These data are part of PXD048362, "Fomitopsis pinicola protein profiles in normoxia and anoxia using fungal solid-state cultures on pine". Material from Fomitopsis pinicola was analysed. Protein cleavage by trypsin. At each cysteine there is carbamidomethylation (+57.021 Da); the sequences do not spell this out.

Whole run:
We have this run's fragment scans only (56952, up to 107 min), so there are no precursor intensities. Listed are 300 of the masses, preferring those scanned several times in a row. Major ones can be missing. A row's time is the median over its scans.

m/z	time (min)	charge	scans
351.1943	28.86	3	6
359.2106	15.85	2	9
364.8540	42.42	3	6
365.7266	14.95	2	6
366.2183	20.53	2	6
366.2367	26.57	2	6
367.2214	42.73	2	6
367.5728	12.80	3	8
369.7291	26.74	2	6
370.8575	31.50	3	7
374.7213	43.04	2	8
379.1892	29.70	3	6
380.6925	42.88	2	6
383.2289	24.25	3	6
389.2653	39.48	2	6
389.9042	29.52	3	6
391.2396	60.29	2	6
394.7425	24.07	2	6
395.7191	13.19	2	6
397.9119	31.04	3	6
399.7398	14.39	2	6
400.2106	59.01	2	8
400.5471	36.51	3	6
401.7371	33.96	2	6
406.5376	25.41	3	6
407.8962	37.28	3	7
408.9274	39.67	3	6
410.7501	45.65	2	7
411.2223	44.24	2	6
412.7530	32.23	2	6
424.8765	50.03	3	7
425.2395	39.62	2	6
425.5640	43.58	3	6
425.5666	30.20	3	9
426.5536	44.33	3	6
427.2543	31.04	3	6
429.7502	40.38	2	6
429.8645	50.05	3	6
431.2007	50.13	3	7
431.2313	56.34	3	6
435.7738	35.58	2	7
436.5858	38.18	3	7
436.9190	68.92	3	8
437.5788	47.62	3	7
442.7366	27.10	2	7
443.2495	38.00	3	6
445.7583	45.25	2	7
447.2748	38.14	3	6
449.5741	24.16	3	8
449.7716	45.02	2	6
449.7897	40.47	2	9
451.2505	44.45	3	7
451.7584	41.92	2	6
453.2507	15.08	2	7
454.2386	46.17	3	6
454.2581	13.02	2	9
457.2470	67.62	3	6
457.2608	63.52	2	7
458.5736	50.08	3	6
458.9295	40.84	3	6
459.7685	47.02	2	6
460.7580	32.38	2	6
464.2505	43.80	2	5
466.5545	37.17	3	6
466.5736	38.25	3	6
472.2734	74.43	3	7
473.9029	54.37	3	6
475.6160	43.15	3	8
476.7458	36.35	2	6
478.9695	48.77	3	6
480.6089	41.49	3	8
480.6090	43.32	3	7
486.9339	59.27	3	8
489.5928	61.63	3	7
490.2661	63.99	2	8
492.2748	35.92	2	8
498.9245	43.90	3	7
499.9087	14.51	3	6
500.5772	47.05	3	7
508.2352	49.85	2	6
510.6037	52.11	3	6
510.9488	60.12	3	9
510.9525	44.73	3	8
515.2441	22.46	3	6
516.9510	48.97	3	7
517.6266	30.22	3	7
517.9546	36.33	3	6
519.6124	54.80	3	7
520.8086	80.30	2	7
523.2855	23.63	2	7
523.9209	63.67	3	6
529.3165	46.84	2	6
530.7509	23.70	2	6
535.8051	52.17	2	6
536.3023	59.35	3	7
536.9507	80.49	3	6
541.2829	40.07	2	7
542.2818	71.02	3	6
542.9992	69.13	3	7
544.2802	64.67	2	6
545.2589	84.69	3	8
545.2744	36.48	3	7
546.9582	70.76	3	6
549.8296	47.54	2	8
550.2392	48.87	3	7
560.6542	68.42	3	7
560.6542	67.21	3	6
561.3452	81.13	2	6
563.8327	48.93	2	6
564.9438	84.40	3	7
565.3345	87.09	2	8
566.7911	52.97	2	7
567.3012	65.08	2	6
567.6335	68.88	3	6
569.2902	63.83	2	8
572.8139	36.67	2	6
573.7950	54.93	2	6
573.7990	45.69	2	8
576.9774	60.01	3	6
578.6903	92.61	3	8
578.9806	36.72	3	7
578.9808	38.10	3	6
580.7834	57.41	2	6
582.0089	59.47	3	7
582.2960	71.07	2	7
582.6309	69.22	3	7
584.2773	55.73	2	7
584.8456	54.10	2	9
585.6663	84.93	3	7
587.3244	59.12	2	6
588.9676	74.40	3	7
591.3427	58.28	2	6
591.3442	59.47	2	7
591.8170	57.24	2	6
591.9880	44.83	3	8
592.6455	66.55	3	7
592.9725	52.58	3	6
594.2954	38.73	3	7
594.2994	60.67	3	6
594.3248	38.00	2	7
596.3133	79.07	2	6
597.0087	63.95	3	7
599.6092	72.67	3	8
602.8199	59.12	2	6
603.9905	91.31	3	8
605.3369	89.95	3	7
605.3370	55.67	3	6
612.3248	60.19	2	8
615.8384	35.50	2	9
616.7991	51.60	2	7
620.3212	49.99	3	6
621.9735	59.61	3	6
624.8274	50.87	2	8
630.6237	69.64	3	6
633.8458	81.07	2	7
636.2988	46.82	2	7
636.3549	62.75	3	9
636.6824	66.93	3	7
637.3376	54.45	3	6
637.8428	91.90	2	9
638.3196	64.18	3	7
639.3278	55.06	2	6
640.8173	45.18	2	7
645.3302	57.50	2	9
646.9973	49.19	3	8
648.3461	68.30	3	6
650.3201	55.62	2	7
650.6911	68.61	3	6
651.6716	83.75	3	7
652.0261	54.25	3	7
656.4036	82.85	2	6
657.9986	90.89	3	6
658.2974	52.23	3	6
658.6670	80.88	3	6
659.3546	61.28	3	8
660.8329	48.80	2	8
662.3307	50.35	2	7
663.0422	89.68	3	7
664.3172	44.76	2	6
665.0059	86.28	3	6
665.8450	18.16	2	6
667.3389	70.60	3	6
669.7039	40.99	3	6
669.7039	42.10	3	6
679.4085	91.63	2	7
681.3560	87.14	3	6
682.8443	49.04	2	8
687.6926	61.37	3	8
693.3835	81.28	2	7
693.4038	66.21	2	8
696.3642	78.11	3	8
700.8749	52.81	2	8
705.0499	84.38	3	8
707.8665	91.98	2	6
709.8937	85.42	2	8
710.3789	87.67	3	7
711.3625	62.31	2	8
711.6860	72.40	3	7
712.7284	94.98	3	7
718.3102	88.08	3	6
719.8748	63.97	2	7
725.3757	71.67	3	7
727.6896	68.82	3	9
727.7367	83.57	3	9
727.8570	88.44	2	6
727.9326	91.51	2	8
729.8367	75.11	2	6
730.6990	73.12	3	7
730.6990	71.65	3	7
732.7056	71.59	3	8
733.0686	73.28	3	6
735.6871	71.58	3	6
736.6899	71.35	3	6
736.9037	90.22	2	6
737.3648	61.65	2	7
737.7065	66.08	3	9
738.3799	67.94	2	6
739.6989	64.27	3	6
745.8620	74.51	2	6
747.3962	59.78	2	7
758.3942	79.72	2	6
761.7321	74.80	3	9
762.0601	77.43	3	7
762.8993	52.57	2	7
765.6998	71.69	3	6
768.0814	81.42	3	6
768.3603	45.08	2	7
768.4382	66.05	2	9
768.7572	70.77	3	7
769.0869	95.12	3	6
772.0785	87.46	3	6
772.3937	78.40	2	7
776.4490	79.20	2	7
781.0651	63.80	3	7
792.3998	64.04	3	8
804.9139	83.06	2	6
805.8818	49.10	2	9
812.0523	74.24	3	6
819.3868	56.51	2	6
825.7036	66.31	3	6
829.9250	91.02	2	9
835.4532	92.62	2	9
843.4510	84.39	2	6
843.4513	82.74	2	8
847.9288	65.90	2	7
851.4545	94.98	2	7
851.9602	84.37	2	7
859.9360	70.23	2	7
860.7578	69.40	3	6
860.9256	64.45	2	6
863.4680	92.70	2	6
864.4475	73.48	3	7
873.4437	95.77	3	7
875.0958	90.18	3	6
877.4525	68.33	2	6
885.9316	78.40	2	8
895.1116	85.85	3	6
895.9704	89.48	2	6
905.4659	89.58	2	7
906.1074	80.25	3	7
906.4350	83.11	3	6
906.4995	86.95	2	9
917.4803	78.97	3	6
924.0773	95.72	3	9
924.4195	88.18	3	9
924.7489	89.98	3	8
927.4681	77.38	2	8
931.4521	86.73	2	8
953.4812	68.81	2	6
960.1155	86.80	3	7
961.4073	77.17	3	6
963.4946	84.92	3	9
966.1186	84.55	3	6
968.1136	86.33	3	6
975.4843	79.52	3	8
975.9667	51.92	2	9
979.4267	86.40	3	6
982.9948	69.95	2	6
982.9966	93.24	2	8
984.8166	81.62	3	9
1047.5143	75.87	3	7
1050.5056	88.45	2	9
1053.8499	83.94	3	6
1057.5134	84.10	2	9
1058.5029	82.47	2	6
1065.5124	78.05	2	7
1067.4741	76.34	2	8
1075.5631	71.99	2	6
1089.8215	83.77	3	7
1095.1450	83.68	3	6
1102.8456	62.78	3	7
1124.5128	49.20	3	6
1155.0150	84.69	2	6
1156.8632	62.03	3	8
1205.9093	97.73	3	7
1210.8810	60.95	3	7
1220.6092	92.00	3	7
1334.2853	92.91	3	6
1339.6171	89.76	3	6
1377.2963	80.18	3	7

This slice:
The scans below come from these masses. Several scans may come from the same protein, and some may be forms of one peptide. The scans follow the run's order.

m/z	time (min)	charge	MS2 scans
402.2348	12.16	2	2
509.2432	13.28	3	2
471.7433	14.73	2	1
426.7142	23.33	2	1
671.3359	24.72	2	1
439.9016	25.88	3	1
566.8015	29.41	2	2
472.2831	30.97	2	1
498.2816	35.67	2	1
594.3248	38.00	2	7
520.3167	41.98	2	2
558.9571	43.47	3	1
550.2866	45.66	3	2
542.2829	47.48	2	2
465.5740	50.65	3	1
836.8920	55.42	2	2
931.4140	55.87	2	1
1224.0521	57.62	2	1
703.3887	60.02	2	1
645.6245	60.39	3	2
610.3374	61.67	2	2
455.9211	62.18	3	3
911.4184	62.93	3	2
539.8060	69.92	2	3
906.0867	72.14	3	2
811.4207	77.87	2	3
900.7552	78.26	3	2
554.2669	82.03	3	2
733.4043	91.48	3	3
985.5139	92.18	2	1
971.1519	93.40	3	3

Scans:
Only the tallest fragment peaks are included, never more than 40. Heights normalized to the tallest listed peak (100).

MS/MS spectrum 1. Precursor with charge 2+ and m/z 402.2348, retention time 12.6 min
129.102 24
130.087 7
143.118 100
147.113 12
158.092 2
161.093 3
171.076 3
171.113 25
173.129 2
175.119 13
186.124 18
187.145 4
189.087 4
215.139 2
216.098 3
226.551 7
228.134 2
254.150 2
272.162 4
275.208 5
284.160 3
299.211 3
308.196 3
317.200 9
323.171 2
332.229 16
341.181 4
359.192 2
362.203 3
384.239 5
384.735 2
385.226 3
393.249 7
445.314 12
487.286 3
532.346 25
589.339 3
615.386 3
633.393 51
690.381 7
Proposed sequence: ITNINTK, probability 0.80 / LGTGLSQK, probability 0.10
Another sequence also explains some of the peaks.
Source protein: Protein kinase domain-containing protein (FOMPIDRAFT_1024553, S8E5T7, Fomitopsis schrenkii), if the peptide is right
Explained peaks under the best match: y1 147.113, y3 362.203, y6 690.381, b2 215.139, y1-18 129.102, y1-17 130.087, a2 187.145

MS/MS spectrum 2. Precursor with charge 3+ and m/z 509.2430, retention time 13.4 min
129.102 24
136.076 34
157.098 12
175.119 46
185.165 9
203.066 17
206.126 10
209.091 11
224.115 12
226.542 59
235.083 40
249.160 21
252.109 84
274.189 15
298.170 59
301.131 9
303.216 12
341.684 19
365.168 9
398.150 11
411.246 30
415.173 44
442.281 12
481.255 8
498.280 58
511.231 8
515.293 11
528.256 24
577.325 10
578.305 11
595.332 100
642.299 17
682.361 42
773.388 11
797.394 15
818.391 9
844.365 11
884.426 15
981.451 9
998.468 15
Proposed sequence: NHYLNSDSPSHVR, probability 0.99
Source protein: Phosphoglycerate mutase-like protein (FOMPIDRAFT_1133438, S8DQI7, Fomitopsis schrenkii)
Explained peaks: y1 175.119, y2 274.189, y3 411.246, y3^2 206.126, y4 498.280, y5 595.332, y5^2 298.170, y6 682.361, y6^2 341.684, y7 797.394, y8 884.426, y9 998.468, b2 252.109, b3 415.173, b4 528.256, b5 642.299, b6^2 365.168, b7 844.365, y4-17 481.255, y5-18 577.325, y5-17 578.305, y9-17 981.451, b2-17 235.083, b3-17 398.150, b4-17 511.231, a2 224.115, internal-SD 203.066, internal-HY 301.131, imm(Y) 136.076

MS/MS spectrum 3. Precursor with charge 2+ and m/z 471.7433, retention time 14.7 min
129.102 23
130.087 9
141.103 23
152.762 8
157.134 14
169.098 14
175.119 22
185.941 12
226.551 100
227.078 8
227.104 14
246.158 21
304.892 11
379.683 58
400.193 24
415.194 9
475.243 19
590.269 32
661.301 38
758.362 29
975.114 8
Proposed sequence: LAPADYHR, probability 0.99
Source protein: phosphatidylserine decarboxylase (FOMPIDRAFT_140862, S8F1Y4, Fomitopsis schrenkii)
Explained peaks: y1 175.119, y3 475.243, y4 590.269, y5 661.301, y6 758.362, y6^2 379.683, a2 157.134, internal-AP-28 141.103, internal-AP 169.098

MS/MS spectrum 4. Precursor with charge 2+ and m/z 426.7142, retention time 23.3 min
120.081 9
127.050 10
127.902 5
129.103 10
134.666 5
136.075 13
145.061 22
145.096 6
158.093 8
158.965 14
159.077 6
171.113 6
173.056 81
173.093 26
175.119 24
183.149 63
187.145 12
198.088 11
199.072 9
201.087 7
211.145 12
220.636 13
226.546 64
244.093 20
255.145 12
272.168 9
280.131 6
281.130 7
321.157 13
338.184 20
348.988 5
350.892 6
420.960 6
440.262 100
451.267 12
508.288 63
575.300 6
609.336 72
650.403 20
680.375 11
Proposed sequence: DGATGLYR, probability 0.99
Source protein: Mitochondrial carrier (FOMPIDRAFT_1022073, S8EFP6, Fomitopsis schrenkii)
Explained peaks: y1 175.119, y2 338.184, y3 451.267, y4 508.288, y5 609.336, y6 680.375, b2 173.056, b3 244.093, y1-17 158.093, y2-17 321.157, a2 145.061, internal-AT-28 145.096, internal-TG 159.077, internal-GL 171.113, internal-AT 173.093, imm(Y) 136.075

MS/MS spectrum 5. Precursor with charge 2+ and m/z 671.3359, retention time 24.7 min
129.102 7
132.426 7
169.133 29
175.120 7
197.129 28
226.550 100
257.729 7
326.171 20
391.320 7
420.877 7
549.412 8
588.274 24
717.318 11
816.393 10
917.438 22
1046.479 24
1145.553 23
Proposed sequence: VPVETVEPSNDR, probability 0.99
Source protein: Phosphoglycerate mutase-like protein (FOMPIDRAFT_1133438, S8DQI7, Fomitopsis schrenkii)
Explained peaks: y1 175.120, y5 588.274, y6 717.318, y7 816.393, y8 917.438, y9 1046.479, y10 1145.553, b2 197.129, a2 169.133, internal-PVE 326.171

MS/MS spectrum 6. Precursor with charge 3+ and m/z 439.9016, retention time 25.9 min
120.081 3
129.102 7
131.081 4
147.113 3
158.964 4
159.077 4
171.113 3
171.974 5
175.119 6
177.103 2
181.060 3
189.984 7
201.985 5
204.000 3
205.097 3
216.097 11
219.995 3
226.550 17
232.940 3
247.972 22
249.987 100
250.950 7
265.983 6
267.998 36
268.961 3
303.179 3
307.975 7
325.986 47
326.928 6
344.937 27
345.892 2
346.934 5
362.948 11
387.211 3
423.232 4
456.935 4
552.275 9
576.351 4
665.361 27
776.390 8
Proposed sequence: GTPTELDTDKLK, probability 0.60
Source protein: Galactokinase (FOMPIDRAFT_1021304, S8FWH7, Fomitopsis schrenkii), if the peptide is right
Explained peaks: y1 147.113, y10^3 387.211, b2 159.077, y1-18 129.102, a2 131.081

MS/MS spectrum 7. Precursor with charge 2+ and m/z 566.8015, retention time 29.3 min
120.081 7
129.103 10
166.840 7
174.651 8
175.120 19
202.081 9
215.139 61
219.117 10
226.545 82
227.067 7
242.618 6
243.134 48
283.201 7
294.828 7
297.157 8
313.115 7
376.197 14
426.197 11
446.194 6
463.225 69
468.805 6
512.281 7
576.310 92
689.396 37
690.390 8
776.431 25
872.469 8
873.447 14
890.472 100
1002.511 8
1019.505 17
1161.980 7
Proposed sequence: LENSLISSNR, probability 0.99
Source protein: Phosphoglycerate mutase-like protein (FOMPIDRAFT_1133438, S8DQI7, Fomitopsis schrenkii)
Explained peaks: y1 175.120, y3 376.197, y4 463.225, y5 576.310, y6 689.396, y7 776.431, y8 890.472, y9 1019.505, b2 243.134, y4-17 446.194, y8-18 872.469, y8-17 873.447, b4-18 426.197, a2 215.139, internal-NS 202.081

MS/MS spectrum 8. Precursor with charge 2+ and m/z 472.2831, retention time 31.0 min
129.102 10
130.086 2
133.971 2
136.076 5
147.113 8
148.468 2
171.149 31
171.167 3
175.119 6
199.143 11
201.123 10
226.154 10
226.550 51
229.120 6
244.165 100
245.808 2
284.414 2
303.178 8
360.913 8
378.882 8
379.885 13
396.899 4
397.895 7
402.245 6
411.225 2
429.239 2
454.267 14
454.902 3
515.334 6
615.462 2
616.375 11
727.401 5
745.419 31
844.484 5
Proposed sequence: VVETLVGAR, probability 0.99
Source protein: Galactokinase (FOMPIDRAFT_1021304, S8FWH7, Fomitopsis schrenkii)
Explained peaks: y1 175.119, y3 303.178, y4 402.245, y5 515.334, y6 616.375, y7 745.419, y8 844.484, b2 199.143, b4 429.239, y7-18 727.401, b4-18 411.225, a2 171.149

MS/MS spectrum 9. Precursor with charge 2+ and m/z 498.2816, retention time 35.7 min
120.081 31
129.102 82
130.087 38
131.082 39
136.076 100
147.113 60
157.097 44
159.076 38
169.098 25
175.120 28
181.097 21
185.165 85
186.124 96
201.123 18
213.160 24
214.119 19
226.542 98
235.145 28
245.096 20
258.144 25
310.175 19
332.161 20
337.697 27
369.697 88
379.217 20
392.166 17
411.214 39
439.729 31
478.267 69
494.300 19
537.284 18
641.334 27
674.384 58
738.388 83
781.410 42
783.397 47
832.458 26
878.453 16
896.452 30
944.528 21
Proposed sequence: LVAAYPAYK, probability 0.99
Source protein: Galactokinase (FOMPIDRAFT_1021304, S8FWH7, Fomitopsis schrenkii)
Explained peaks: y1 147.113, y2 310.175, y4 478.267, y5 641.334, y7 783.397, b2 213.160, y1-18 129.102, y1-17 130.087, a2 185.165, internal-AYP 332.161, imm(Y) 136.076
Probably co-isolated: VGTPM(+15.99)FTVK, 2+, precursor 498.27. Ions: b2 157.097, b3 258.144, y4 494.300, y6 738.388, y8 896.452

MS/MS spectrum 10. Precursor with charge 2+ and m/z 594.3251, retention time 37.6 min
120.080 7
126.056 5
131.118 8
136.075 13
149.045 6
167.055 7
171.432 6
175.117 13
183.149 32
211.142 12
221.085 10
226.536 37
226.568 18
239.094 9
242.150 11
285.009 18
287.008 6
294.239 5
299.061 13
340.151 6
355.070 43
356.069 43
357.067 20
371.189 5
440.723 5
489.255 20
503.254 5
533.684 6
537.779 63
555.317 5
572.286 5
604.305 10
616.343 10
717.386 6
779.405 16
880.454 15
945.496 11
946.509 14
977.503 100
Proposed sequence: LPPTYIEQAR, probability 0.99
Source protein: Phosphoglycerate mutase-like protein (FOMPIDRAFT_1133438, S8DQI7, Fomitopsis schrenkii)
Explained peaks: y1 175.117, y4 503.254, y5 616.343, y6 779.405, y7 880.454, y7^2 440.723, y8 977.503, y8^2 489.255, y9^2 537.779, b2 211.142, a2 183.149, internal-IEQ 371.189, imm(Y) 136.075

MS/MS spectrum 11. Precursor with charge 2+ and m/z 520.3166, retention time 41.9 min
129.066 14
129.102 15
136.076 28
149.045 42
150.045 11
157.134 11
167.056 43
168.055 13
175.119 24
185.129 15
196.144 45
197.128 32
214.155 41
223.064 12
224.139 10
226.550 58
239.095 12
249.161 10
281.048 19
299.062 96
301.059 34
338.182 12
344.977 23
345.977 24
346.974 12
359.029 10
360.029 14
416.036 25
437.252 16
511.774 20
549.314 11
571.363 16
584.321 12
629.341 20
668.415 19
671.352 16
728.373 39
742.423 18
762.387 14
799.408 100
Proposed sequence: ALILAATPNR, probability 0.90
Source protein: Mitochondrial carrier (FOMPIDRAFT_1022073, S8EFP6, Fomitopsis schrenkii)
Explained peaks: y1 175.119, y6 629.341, y7 742.423, b2 185.129, a2 157.134
Probably co-isolated: QIAGSFVYR, 2+, precursor 520.78. Ions: y2 338.182, y3 437.252, y4 584.321, y5 671.352, y6 728.373, y7 799.408

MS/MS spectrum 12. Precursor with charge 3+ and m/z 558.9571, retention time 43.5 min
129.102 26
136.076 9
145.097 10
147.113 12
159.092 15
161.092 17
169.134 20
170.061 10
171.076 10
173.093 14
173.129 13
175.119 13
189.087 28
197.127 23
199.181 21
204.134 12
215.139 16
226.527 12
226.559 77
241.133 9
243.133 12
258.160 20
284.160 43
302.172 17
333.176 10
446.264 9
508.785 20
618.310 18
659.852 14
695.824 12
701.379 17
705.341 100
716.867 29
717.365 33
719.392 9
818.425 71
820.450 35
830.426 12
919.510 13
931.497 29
Proposed sequence: LENSLISSNREWAR, probability 0.90
Source protein: Phosphoglycerate mutase-like protein (FOMPIDRAFT_1133438, S8DQI7, Fomitopsis schrenkii)
Explained peaks: y1 175.119, y11^2 659.852, y12^2 716.867, b2 243.133, a2 215.139, imm(W) 159.092, y12^2 M+1 717.365

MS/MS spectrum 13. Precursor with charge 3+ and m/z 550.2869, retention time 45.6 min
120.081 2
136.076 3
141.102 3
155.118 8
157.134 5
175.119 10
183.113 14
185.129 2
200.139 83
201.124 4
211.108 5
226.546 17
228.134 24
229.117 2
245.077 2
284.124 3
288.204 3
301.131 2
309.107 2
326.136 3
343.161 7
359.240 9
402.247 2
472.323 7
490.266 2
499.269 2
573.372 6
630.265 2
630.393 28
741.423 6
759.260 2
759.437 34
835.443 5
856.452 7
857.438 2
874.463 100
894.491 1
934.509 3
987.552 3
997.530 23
Proposed sequence: LATEYHVGNYVINR, probability 0.90
Source protein: phosphatidylserine decarboxylase (FOMPIDRAFT_140862, S8F1Y4, Fomitopsis schrenkii)
Explained peaks: y1 175.119, y3 402.247, y7 835.443, y8 934.509, b2 185.129, a2 157.134, imm(Y) 136.076

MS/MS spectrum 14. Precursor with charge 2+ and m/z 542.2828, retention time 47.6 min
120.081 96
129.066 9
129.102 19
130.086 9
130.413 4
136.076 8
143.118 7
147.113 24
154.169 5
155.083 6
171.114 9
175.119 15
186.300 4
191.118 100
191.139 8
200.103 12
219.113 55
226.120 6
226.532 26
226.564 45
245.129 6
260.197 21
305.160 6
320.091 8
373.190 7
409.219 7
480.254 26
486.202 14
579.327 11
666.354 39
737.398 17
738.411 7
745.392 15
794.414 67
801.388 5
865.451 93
Proposed sequence: AFAGASVASFR, probability 0.99
Source protein: phosphatidylserine decarboxylase (FOMPIDRAFT_140862, S8F1Y4, Fomitopsis schrenkii)
Explained peaks: y1 175.119, y3 409.219, y4 480.254, y5 579.327, y6 666.354, y7 737.398, y8 794.414, y9 865.451, b2 219.113, y2-17 305.160, a2 191.118, internal-AG 129.066, internal-VA-28 143.118, internal-VA 171.114, internal-AGA 200.103, imm(F) 120.081

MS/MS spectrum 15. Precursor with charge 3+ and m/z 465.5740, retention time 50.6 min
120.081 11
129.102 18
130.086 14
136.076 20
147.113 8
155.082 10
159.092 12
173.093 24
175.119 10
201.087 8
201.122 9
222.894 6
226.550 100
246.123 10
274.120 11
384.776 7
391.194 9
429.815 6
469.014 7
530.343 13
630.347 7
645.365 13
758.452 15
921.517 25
Proposed sequence: AESWYLDINKR, probability 0.99
Source protein: Galactokinase (FOMPIDRAFT_1021304, S8FWH7, Fomitopsis schrenkii)
Explained peaks: y1 175.119, y4 530.343, y5 645.365, y6 758.452, y7 921.517, b2 201.087, a2 173.093, imm(Y) 136.076, imm(W) 159.092

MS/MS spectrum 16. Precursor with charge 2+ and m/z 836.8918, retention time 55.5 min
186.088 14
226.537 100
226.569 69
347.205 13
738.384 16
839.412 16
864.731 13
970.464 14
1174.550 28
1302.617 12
Proposed sequence: NAANQGFMTEYVATR, probability 0.99
Source protein: Protein kinase domain-containing protein (FOMPIDRAFT_1024553, S8E5T7, Fomitopsis schrenkii)
Explained peaks: y3 347.205, y6 738.384, y7 839.412, y8 970.464, y10 1174.550, y11 1302.617, b2 186.088

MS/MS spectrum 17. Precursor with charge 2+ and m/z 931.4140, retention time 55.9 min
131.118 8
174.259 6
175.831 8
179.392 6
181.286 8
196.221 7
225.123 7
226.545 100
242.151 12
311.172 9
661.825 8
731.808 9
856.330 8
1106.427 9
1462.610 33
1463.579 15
Proposed sequence: IQSAPTGTYSGFMDCAR, probability 0.90
Source protein: Mitochondrial carrier (FOMPIDRAFT_1022073, S8EFP6, Fomitopsis schrenkii)
Explained peaks: y7 856.330, y9 1106.427, y13 1462.610, y13^2 731.808, b2 242.151, b2-17 225.123, b3-18 311.172

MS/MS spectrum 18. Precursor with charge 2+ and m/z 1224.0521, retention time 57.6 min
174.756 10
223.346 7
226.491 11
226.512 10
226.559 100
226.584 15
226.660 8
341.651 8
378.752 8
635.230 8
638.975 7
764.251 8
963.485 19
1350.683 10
Proposed sequence: (+42.01)-SDSSSEEVYATTNAPTSTTESIK, probability 0.60
Source protein: Mitochondrial carrier (FOMPIDRAFT_1022073, S8EFP6, Fomitopsis schrenkii), if the peptide is right
Explained peaks: y9 963.485, y13 1350.683, b7 764.251

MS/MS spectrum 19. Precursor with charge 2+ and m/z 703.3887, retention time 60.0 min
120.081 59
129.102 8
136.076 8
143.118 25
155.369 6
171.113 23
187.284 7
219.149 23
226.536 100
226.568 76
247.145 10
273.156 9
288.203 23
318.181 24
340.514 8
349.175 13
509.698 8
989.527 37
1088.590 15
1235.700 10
Proposed sequence: AVFVGANSLVVSDK, probability 0.90
Source protein: Galactokinase (FOMPIDRAFT_1021304, S8FWH7, Fomitopsis schrenkii)
Explained peaks: y3 349.175, y10 989.527, y11 1088.590, b2 171.113, b3 318.181, y1-18 129.102, a2 143.118, imm(F) 120.081

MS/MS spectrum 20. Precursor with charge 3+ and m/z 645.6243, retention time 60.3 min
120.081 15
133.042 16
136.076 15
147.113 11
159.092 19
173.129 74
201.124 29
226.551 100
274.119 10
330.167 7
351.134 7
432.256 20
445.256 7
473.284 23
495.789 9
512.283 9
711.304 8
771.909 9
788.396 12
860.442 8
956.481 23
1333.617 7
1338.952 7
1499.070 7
Proposed sequence: SLESWTDCPAFEEHVK, probability 0.90
Source protein: Phosphoglycerate mutase-like protein (FOMPIDRAFT_1133438, S8DQI7, Fomitopsis schrenkii)
Explained peaks: y1 147.113, y4 512.283, y6 788.396, y8 956.481, b2 201.124, b3 330.167, a2 173.129, internal-SW 274.119, imm(F) 120.081, imm(C(cam)) 133.042, imm(W) 159.092

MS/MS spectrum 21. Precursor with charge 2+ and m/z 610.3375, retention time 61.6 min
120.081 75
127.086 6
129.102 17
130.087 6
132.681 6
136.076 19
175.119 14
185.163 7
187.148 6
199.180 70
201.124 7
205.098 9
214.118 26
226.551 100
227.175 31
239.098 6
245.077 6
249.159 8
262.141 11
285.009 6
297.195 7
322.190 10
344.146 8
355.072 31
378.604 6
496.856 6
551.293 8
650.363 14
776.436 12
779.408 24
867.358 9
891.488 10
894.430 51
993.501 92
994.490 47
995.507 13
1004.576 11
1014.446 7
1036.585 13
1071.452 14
Proposed sequence: LIVDEVQTFR, probability 0.99
Source protein: Protein kinase domain-containing protein (FOMPIDRAFT_1024553, S8E5T7, Fomitopsis schrenkii)
Explained peaks: y1 175.119, y2 322.190, y4 551.293, y5 650.363, y6 779.408, y7 894.430, y8 993.501, b2 227.175, a2 199.180, internal-DE 245.077, internal-VDE 344.146, imm(F) 120.081

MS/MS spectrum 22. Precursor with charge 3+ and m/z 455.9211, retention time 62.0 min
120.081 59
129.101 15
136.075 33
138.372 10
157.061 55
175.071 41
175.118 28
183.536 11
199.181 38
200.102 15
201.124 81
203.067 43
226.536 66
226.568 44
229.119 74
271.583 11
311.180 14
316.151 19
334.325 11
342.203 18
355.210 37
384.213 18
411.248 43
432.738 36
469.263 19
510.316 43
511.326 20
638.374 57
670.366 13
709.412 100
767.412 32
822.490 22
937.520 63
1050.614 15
Proposed sequence: SDLIDLAQVHVR, probability 0.99
Source protein: Phosphoglycerate mutase-like protein (FOMPIDRAFT_1133438, S8DQI7, Fomitopsis schrenkii)
Explained peaks: y1 175.118, y3 411.248, y4 510.316, y5 638.374, y6 709.412, y6^2 355.210, y7 822.490, y8 937.520, y8^2 469.263, y9 1050.614, b2 203.067, b3 316.151, y5-17^2 311.180, a2 175.071, internal-AQ 200.102, internal-DL-28 201.124, internal-DL 229.119, internal-DLI 342.203

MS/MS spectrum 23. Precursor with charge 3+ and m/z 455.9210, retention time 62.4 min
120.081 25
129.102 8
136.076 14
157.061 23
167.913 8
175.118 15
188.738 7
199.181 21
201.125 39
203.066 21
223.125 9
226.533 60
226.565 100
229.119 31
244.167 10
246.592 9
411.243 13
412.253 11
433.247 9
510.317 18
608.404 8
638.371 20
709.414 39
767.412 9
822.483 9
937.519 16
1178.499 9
Same precursor as scan 22 and at about the same time. Recurring here: scan 22's b2, y1, y3, y4, y5, y6, y7 and y8.
Proposed sequence: SDLIDLAQVHVR, probability 0.99
Source protein: Phosphoglycerate mutase-like protein (FOMPIDRAFT_1133438, S8DQI7, Fomitopsis schrenkii)
Explained peaks: y1 175.118, y3 411.243, y4 510.317, y5 638.371, y6 709.414, y7 822.483, y8 937.519, b2 203.066, internal-LAQV 412.253

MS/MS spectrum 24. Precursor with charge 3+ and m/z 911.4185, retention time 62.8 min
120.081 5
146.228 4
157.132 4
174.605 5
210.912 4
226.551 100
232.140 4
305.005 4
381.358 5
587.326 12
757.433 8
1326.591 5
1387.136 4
Proposed sequence: ALADYRENM(+15.99)VFSDNDM(+15.99)AGIGNIAGR, probability 0.60
Source protein: Phosphoglycerate mutase-like protein (FOMPIDRAFT_1133438, S8DQI7, Fomitopsis schrenkii), if the peptide is right
Explained peaks: y2 232.140, y6 587.326, y8 757.433, b11 1326.591, a2 157.132, imm(F) 120.081

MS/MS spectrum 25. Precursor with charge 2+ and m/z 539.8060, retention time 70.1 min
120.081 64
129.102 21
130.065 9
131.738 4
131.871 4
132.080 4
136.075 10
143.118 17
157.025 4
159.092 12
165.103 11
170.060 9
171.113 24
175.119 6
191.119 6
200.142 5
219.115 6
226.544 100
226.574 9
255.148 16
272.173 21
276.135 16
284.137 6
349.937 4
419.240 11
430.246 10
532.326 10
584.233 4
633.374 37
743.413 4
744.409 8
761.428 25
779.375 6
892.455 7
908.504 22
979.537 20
Proposed sequence: VAFQTLFPR, probability 0.99
Source protein: Protein kinase domain-containing protein (FOMPIDRAFT_1024553, S8E5T7, Fomitopsis schrenkii)
Explained peaks: y1 175.119, y2 272.173, y3 419.240, y4 532.326, y5 633.374, y6 761.428, y7 908.504, y8 979.537, b2 171.113, y2-17 255.148, y6-18 743.413, y6-17 744.409, a2 143.118, internal-AF-28 191.119, internal-AF 219.115, internal-FQ 276.135, imm(F) 120.081

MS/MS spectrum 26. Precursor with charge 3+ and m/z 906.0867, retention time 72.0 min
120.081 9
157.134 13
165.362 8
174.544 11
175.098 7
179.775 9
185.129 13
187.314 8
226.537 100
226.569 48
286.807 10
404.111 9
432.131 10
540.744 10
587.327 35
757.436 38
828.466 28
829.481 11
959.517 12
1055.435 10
Proposed sequence: ALADYRENM(+15.99)VFSDNDMAGIGNIAGR, probability 0.90
Source protein: Phosphoglycerate mutase-like protein (FOMPIDRAFT_1133438, S8DQI7, Fomitopsis schrenkii)
Explained peaks: y6 587.327, y8 757.436, y9 828.466, y10 959.517, b2 185.129, b9^2 540.744, a2 157.134, imm(F) 120.081

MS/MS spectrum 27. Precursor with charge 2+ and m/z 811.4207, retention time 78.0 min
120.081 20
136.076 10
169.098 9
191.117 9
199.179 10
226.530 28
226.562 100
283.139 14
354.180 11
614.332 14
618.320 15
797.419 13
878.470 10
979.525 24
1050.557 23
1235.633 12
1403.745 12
Proposed sequence: AFPANAATFLGVEASR, probability 0.90
Source protein: Mitochondrial carrier (FOMPIDRAFT_1022073, S8EFP6, Fomitopsis schrenkii)
Explained peaks: y6 618.320, y8 878.470, y9 979.525, y10 1050.557, y12 1235.633, y14 1403.745, a2 191.117, internal-PAN 283.139, internal-PANA 354.180, imm(F) 120.081

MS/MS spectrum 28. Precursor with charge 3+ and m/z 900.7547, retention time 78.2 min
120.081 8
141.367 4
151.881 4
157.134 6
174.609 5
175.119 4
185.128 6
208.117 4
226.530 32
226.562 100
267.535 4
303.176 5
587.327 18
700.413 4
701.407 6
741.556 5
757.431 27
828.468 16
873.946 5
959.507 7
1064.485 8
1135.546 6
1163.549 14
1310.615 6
Compared with scan 26, this peptide measures about 16.00 Da lighter. Shared peaks include scan 26's b2, y6, y8, y9 and y10.
Proposed sequence: ALADYRENMVFSDNDMAGIGNIAGR, probability 0.90
Source protein: Phosphoglycerate mutase-like protein (FOMPIDRAFT_1133438, S8DQI7, Fomitopsis schrenkii)
Explained peaks: y1 175.119, y3 303.176, y6 587.327, y7 700.413, y8 757.431, y9 828.468, y10 959.507, b2 185.128, b9 1064.485, b10 1163.549, b11 1310.615, a2 157.134, imm(F) 120.081

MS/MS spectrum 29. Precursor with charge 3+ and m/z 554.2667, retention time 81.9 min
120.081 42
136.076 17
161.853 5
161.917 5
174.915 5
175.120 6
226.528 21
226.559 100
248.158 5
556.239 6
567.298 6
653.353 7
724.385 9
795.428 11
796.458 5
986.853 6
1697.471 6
Proposed sequence: DGPGSAAYFAAYELTK, probability 0.90
Source protein: Mitochondrial carrier (FOMPIDRAFT_1022073, S8EFP6, Fomitopsis schrenkii)
Explained peaks: y2 248.158, y5 653.353, y6 724.385, y7 795.428, b7 556.239, imm(F) 120.081, imm(Y) 136.076

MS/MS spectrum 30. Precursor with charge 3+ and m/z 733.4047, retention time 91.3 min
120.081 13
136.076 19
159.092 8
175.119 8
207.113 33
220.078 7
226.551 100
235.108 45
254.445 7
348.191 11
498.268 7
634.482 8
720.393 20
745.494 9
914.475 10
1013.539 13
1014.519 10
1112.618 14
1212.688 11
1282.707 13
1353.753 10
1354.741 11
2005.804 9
Proposed sequence: SFLAGGVGGVAAVVVGHPFDLTK, probability 0.90
Source protein: Mitochondrial carrier (FOMPIDRAFT_1022073, S8EFP6, Fomitopsis schrenkii)
Explained peaks: y6 720.393, y8 914.475, y9 1013.539, y10 1112.618, y12 1282.707, y13 1353.753, b2 235.108, b3 348.191, y9-18^2 498.268, a2 207.113, imm(F) 120.081

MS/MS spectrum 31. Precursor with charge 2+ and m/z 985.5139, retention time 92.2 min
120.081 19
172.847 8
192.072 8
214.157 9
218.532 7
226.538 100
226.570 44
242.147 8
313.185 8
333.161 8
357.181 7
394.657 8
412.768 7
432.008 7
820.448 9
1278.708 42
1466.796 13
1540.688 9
Proposed sequence: QLDFSTPFTLTTTTLQR, probability 0.90
Source protein: type I protein arginine methyltransferase (FOMPIDRAFT_1023851, S8FFP8, Fomitopsis schrenkii)
Explained peaks: y7 820.448, y11 1278.708, y13 1466.796, b2 242.147, b3 357.181, a2 214.157, imm(F) 120.081

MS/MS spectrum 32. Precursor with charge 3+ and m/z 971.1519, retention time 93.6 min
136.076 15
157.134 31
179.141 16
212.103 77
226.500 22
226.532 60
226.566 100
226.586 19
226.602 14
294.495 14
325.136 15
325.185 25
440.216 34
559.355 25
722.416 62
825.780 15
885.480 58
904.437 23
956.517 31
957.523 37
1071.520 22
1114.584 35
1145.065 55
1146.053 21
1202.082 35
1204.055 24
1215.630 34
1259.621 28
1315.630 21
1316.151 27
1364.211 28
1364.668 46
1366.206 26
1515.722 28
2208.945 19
Proposed sequence: no peptide assigned

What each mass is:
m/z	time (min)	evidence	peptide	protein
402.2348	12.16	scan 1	ITNINTK (uncertain)	Protein kinase domain-containing protein (S8E5T7), if the peptide is right
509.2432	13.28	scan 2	NHYLNSDSPSHVR	Phosphoglycerate mutase-like protein (S8DQI7)
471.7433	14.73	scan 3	LAPADYHR	phosphatidylserine decarboxylase (S8F1Y4)
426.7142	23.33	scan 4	DGATGLYR	Mitochondrial carrier (S8EFP6)
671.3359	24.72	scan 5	VPVETVEPSNDR	Phosphoglycerate mutase-like protein (S8DQI7)
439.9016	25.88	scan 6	GTPTELDTDKLK (uncertain)	Galactokinase (S8FWH7), if the peptide is right
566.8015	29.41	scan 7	LENSLISSNR	Phosphoglycerate mutase-like protein (S8DQI7)
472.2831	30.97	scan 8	VVETLVGAR	Galactokinase (S8FWH7)
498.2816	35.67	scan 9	LVAAYPAYK	Galactokinase (S8FWH7)
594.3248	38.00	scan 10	LPPTYIEQAR	Phosphoglycerate mutase-like protein (S8DQI7)
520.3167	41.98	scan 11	ALILAATPNR	Mitochondrial carrier (S8EFP6)
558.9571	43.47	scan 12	LENSLISSNREWAR	Phosphoglycerate mutase-like protein (S8DQI7)
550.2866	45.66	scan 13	LATEYHVGNYVINR	phosphatidylserine decarboxylase (S8F1Y4)
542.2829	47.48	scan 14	AFAGASVASFR	phosphatidylserine decarboxylase (S8F1Y4)
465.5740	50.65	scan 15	AESWYLDINKR	Galactokinase (S8FWH7)
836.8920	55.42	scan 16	NAANQGFMTEYVATR	Protein kinase domain-containing protein (S8E5T7)
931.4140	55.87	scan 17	IQSAPTGTYSGFMDCAR	Mitochondrial carrier (S8EFP6)
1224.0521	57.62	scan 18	(+42.01)-SDSSSEEVYATTNAPTSTTESIK (uncertain)	Mitochondrial carrier (S8EFP6), if the peptide is right
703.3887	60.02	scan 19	AVFVGANSLVVSDK	Galactokinase (S8FWH7)
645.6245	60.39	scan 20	SLESWTDCPAFEEHVK	Phosphoglycerate mutase-like protein (S8DQI7)
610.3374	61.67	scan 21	LIVDEVQTFR	Protein kinase domain-containing protein (S8E5T7)
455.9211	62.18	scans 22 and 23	SDLIDLAQVHVR	Phosphoglycerate mutase-like protein (S8DQI7)
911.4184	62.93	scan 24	ALADYRENM(+15.99)VFSDNDM(+15.99)AGIGNIAGR (uncertain)	Phosphoglycerate mutase-like protein (S8DQI7), if the peptide is right
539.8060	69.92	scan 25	VAFQTLFPR	Protein kinase domain-containing protein (S8E5T7)
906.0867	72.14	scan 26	ALADYRENM(+15.99)VFSDNDMAGIGNIAGR	Phosphoglycerate mutase-like protein (S8DQI7)
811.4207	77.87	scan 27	AFPANAATFLGVEASR	Mitochondrial carrier (S8EFP6)
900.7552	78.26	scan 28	ALADYRENMVFSDNDMAGIGNIAGR	Phosphoglycerate mutase-like protein (S8DQI7)
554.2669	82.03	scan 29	DGPGSAAYFAAYELTK	Mitochondrial carrier (S8EFP6)
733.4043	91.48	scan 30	SFLAGGVGGVAAVVVGHPFDLTK	Mitochondrial carrier (S8EFP6)
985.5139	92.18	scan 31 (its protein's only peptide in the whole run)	QLDFSTPFTLTTTTLQR	type I protein arginine methyltransferase (S8FFP8) (rests on one peptide)
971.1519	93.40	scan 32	unknown	-

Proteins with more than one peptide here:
- Scans 2, 5, 7, 10, 12, 20, 22, 23, 26 and 28: 8 peptides of Phosphoglycerate mutase-like protein (FOMPIDRAFT_1133438, S8DQI7, Fomitopsis schrenkii). These scans cover residues 52-64, 68-79, 127-154, 211-245 and 352-365 of its 435 residues. Scan 24 may belong here too.
- Scans 3, 13 and 14: 3 peptides of phosphatidylserine decarboxylase (FOMPIDRAFT_140862, S8F1Y4, Fomitopsis schrenkii). These scans cover residues 20-33 and 186-204 of its 344 residues.
- Scans 4, 11, 17, 27, 29 and 30: 6 peptides of Mitochondrial carrier (FOMPIDRAFT_1022073, S8EFP6, Fomitopsis schrenkii). These scans cover residues 25-47, 72-79, 104-113, 190-205, 248-264 and 286-301 of its 308 residues. Scan 18 may belong here too.
- Scans 8, 9, 15 and 19: 4 peptides of Galactokinase (FOMPIDRAFT_1021304, S8FWH7, Fomitopsis schrenkii). These scans cover residues 133-143, 273-286, 298-306 and 512-520 of its 546 residues. Scan 6 may belong here too.
- Scans 16, 21 and 25: 3 peptides of Protein kinase domain-containing protein (FOMPIDRAFT_1024553, S8E5T7, Fomitopsis schrenkii). These scans cover residues 184-198, 280-288 and 352-361 of its 438 residues. Scan 1 may belong here too.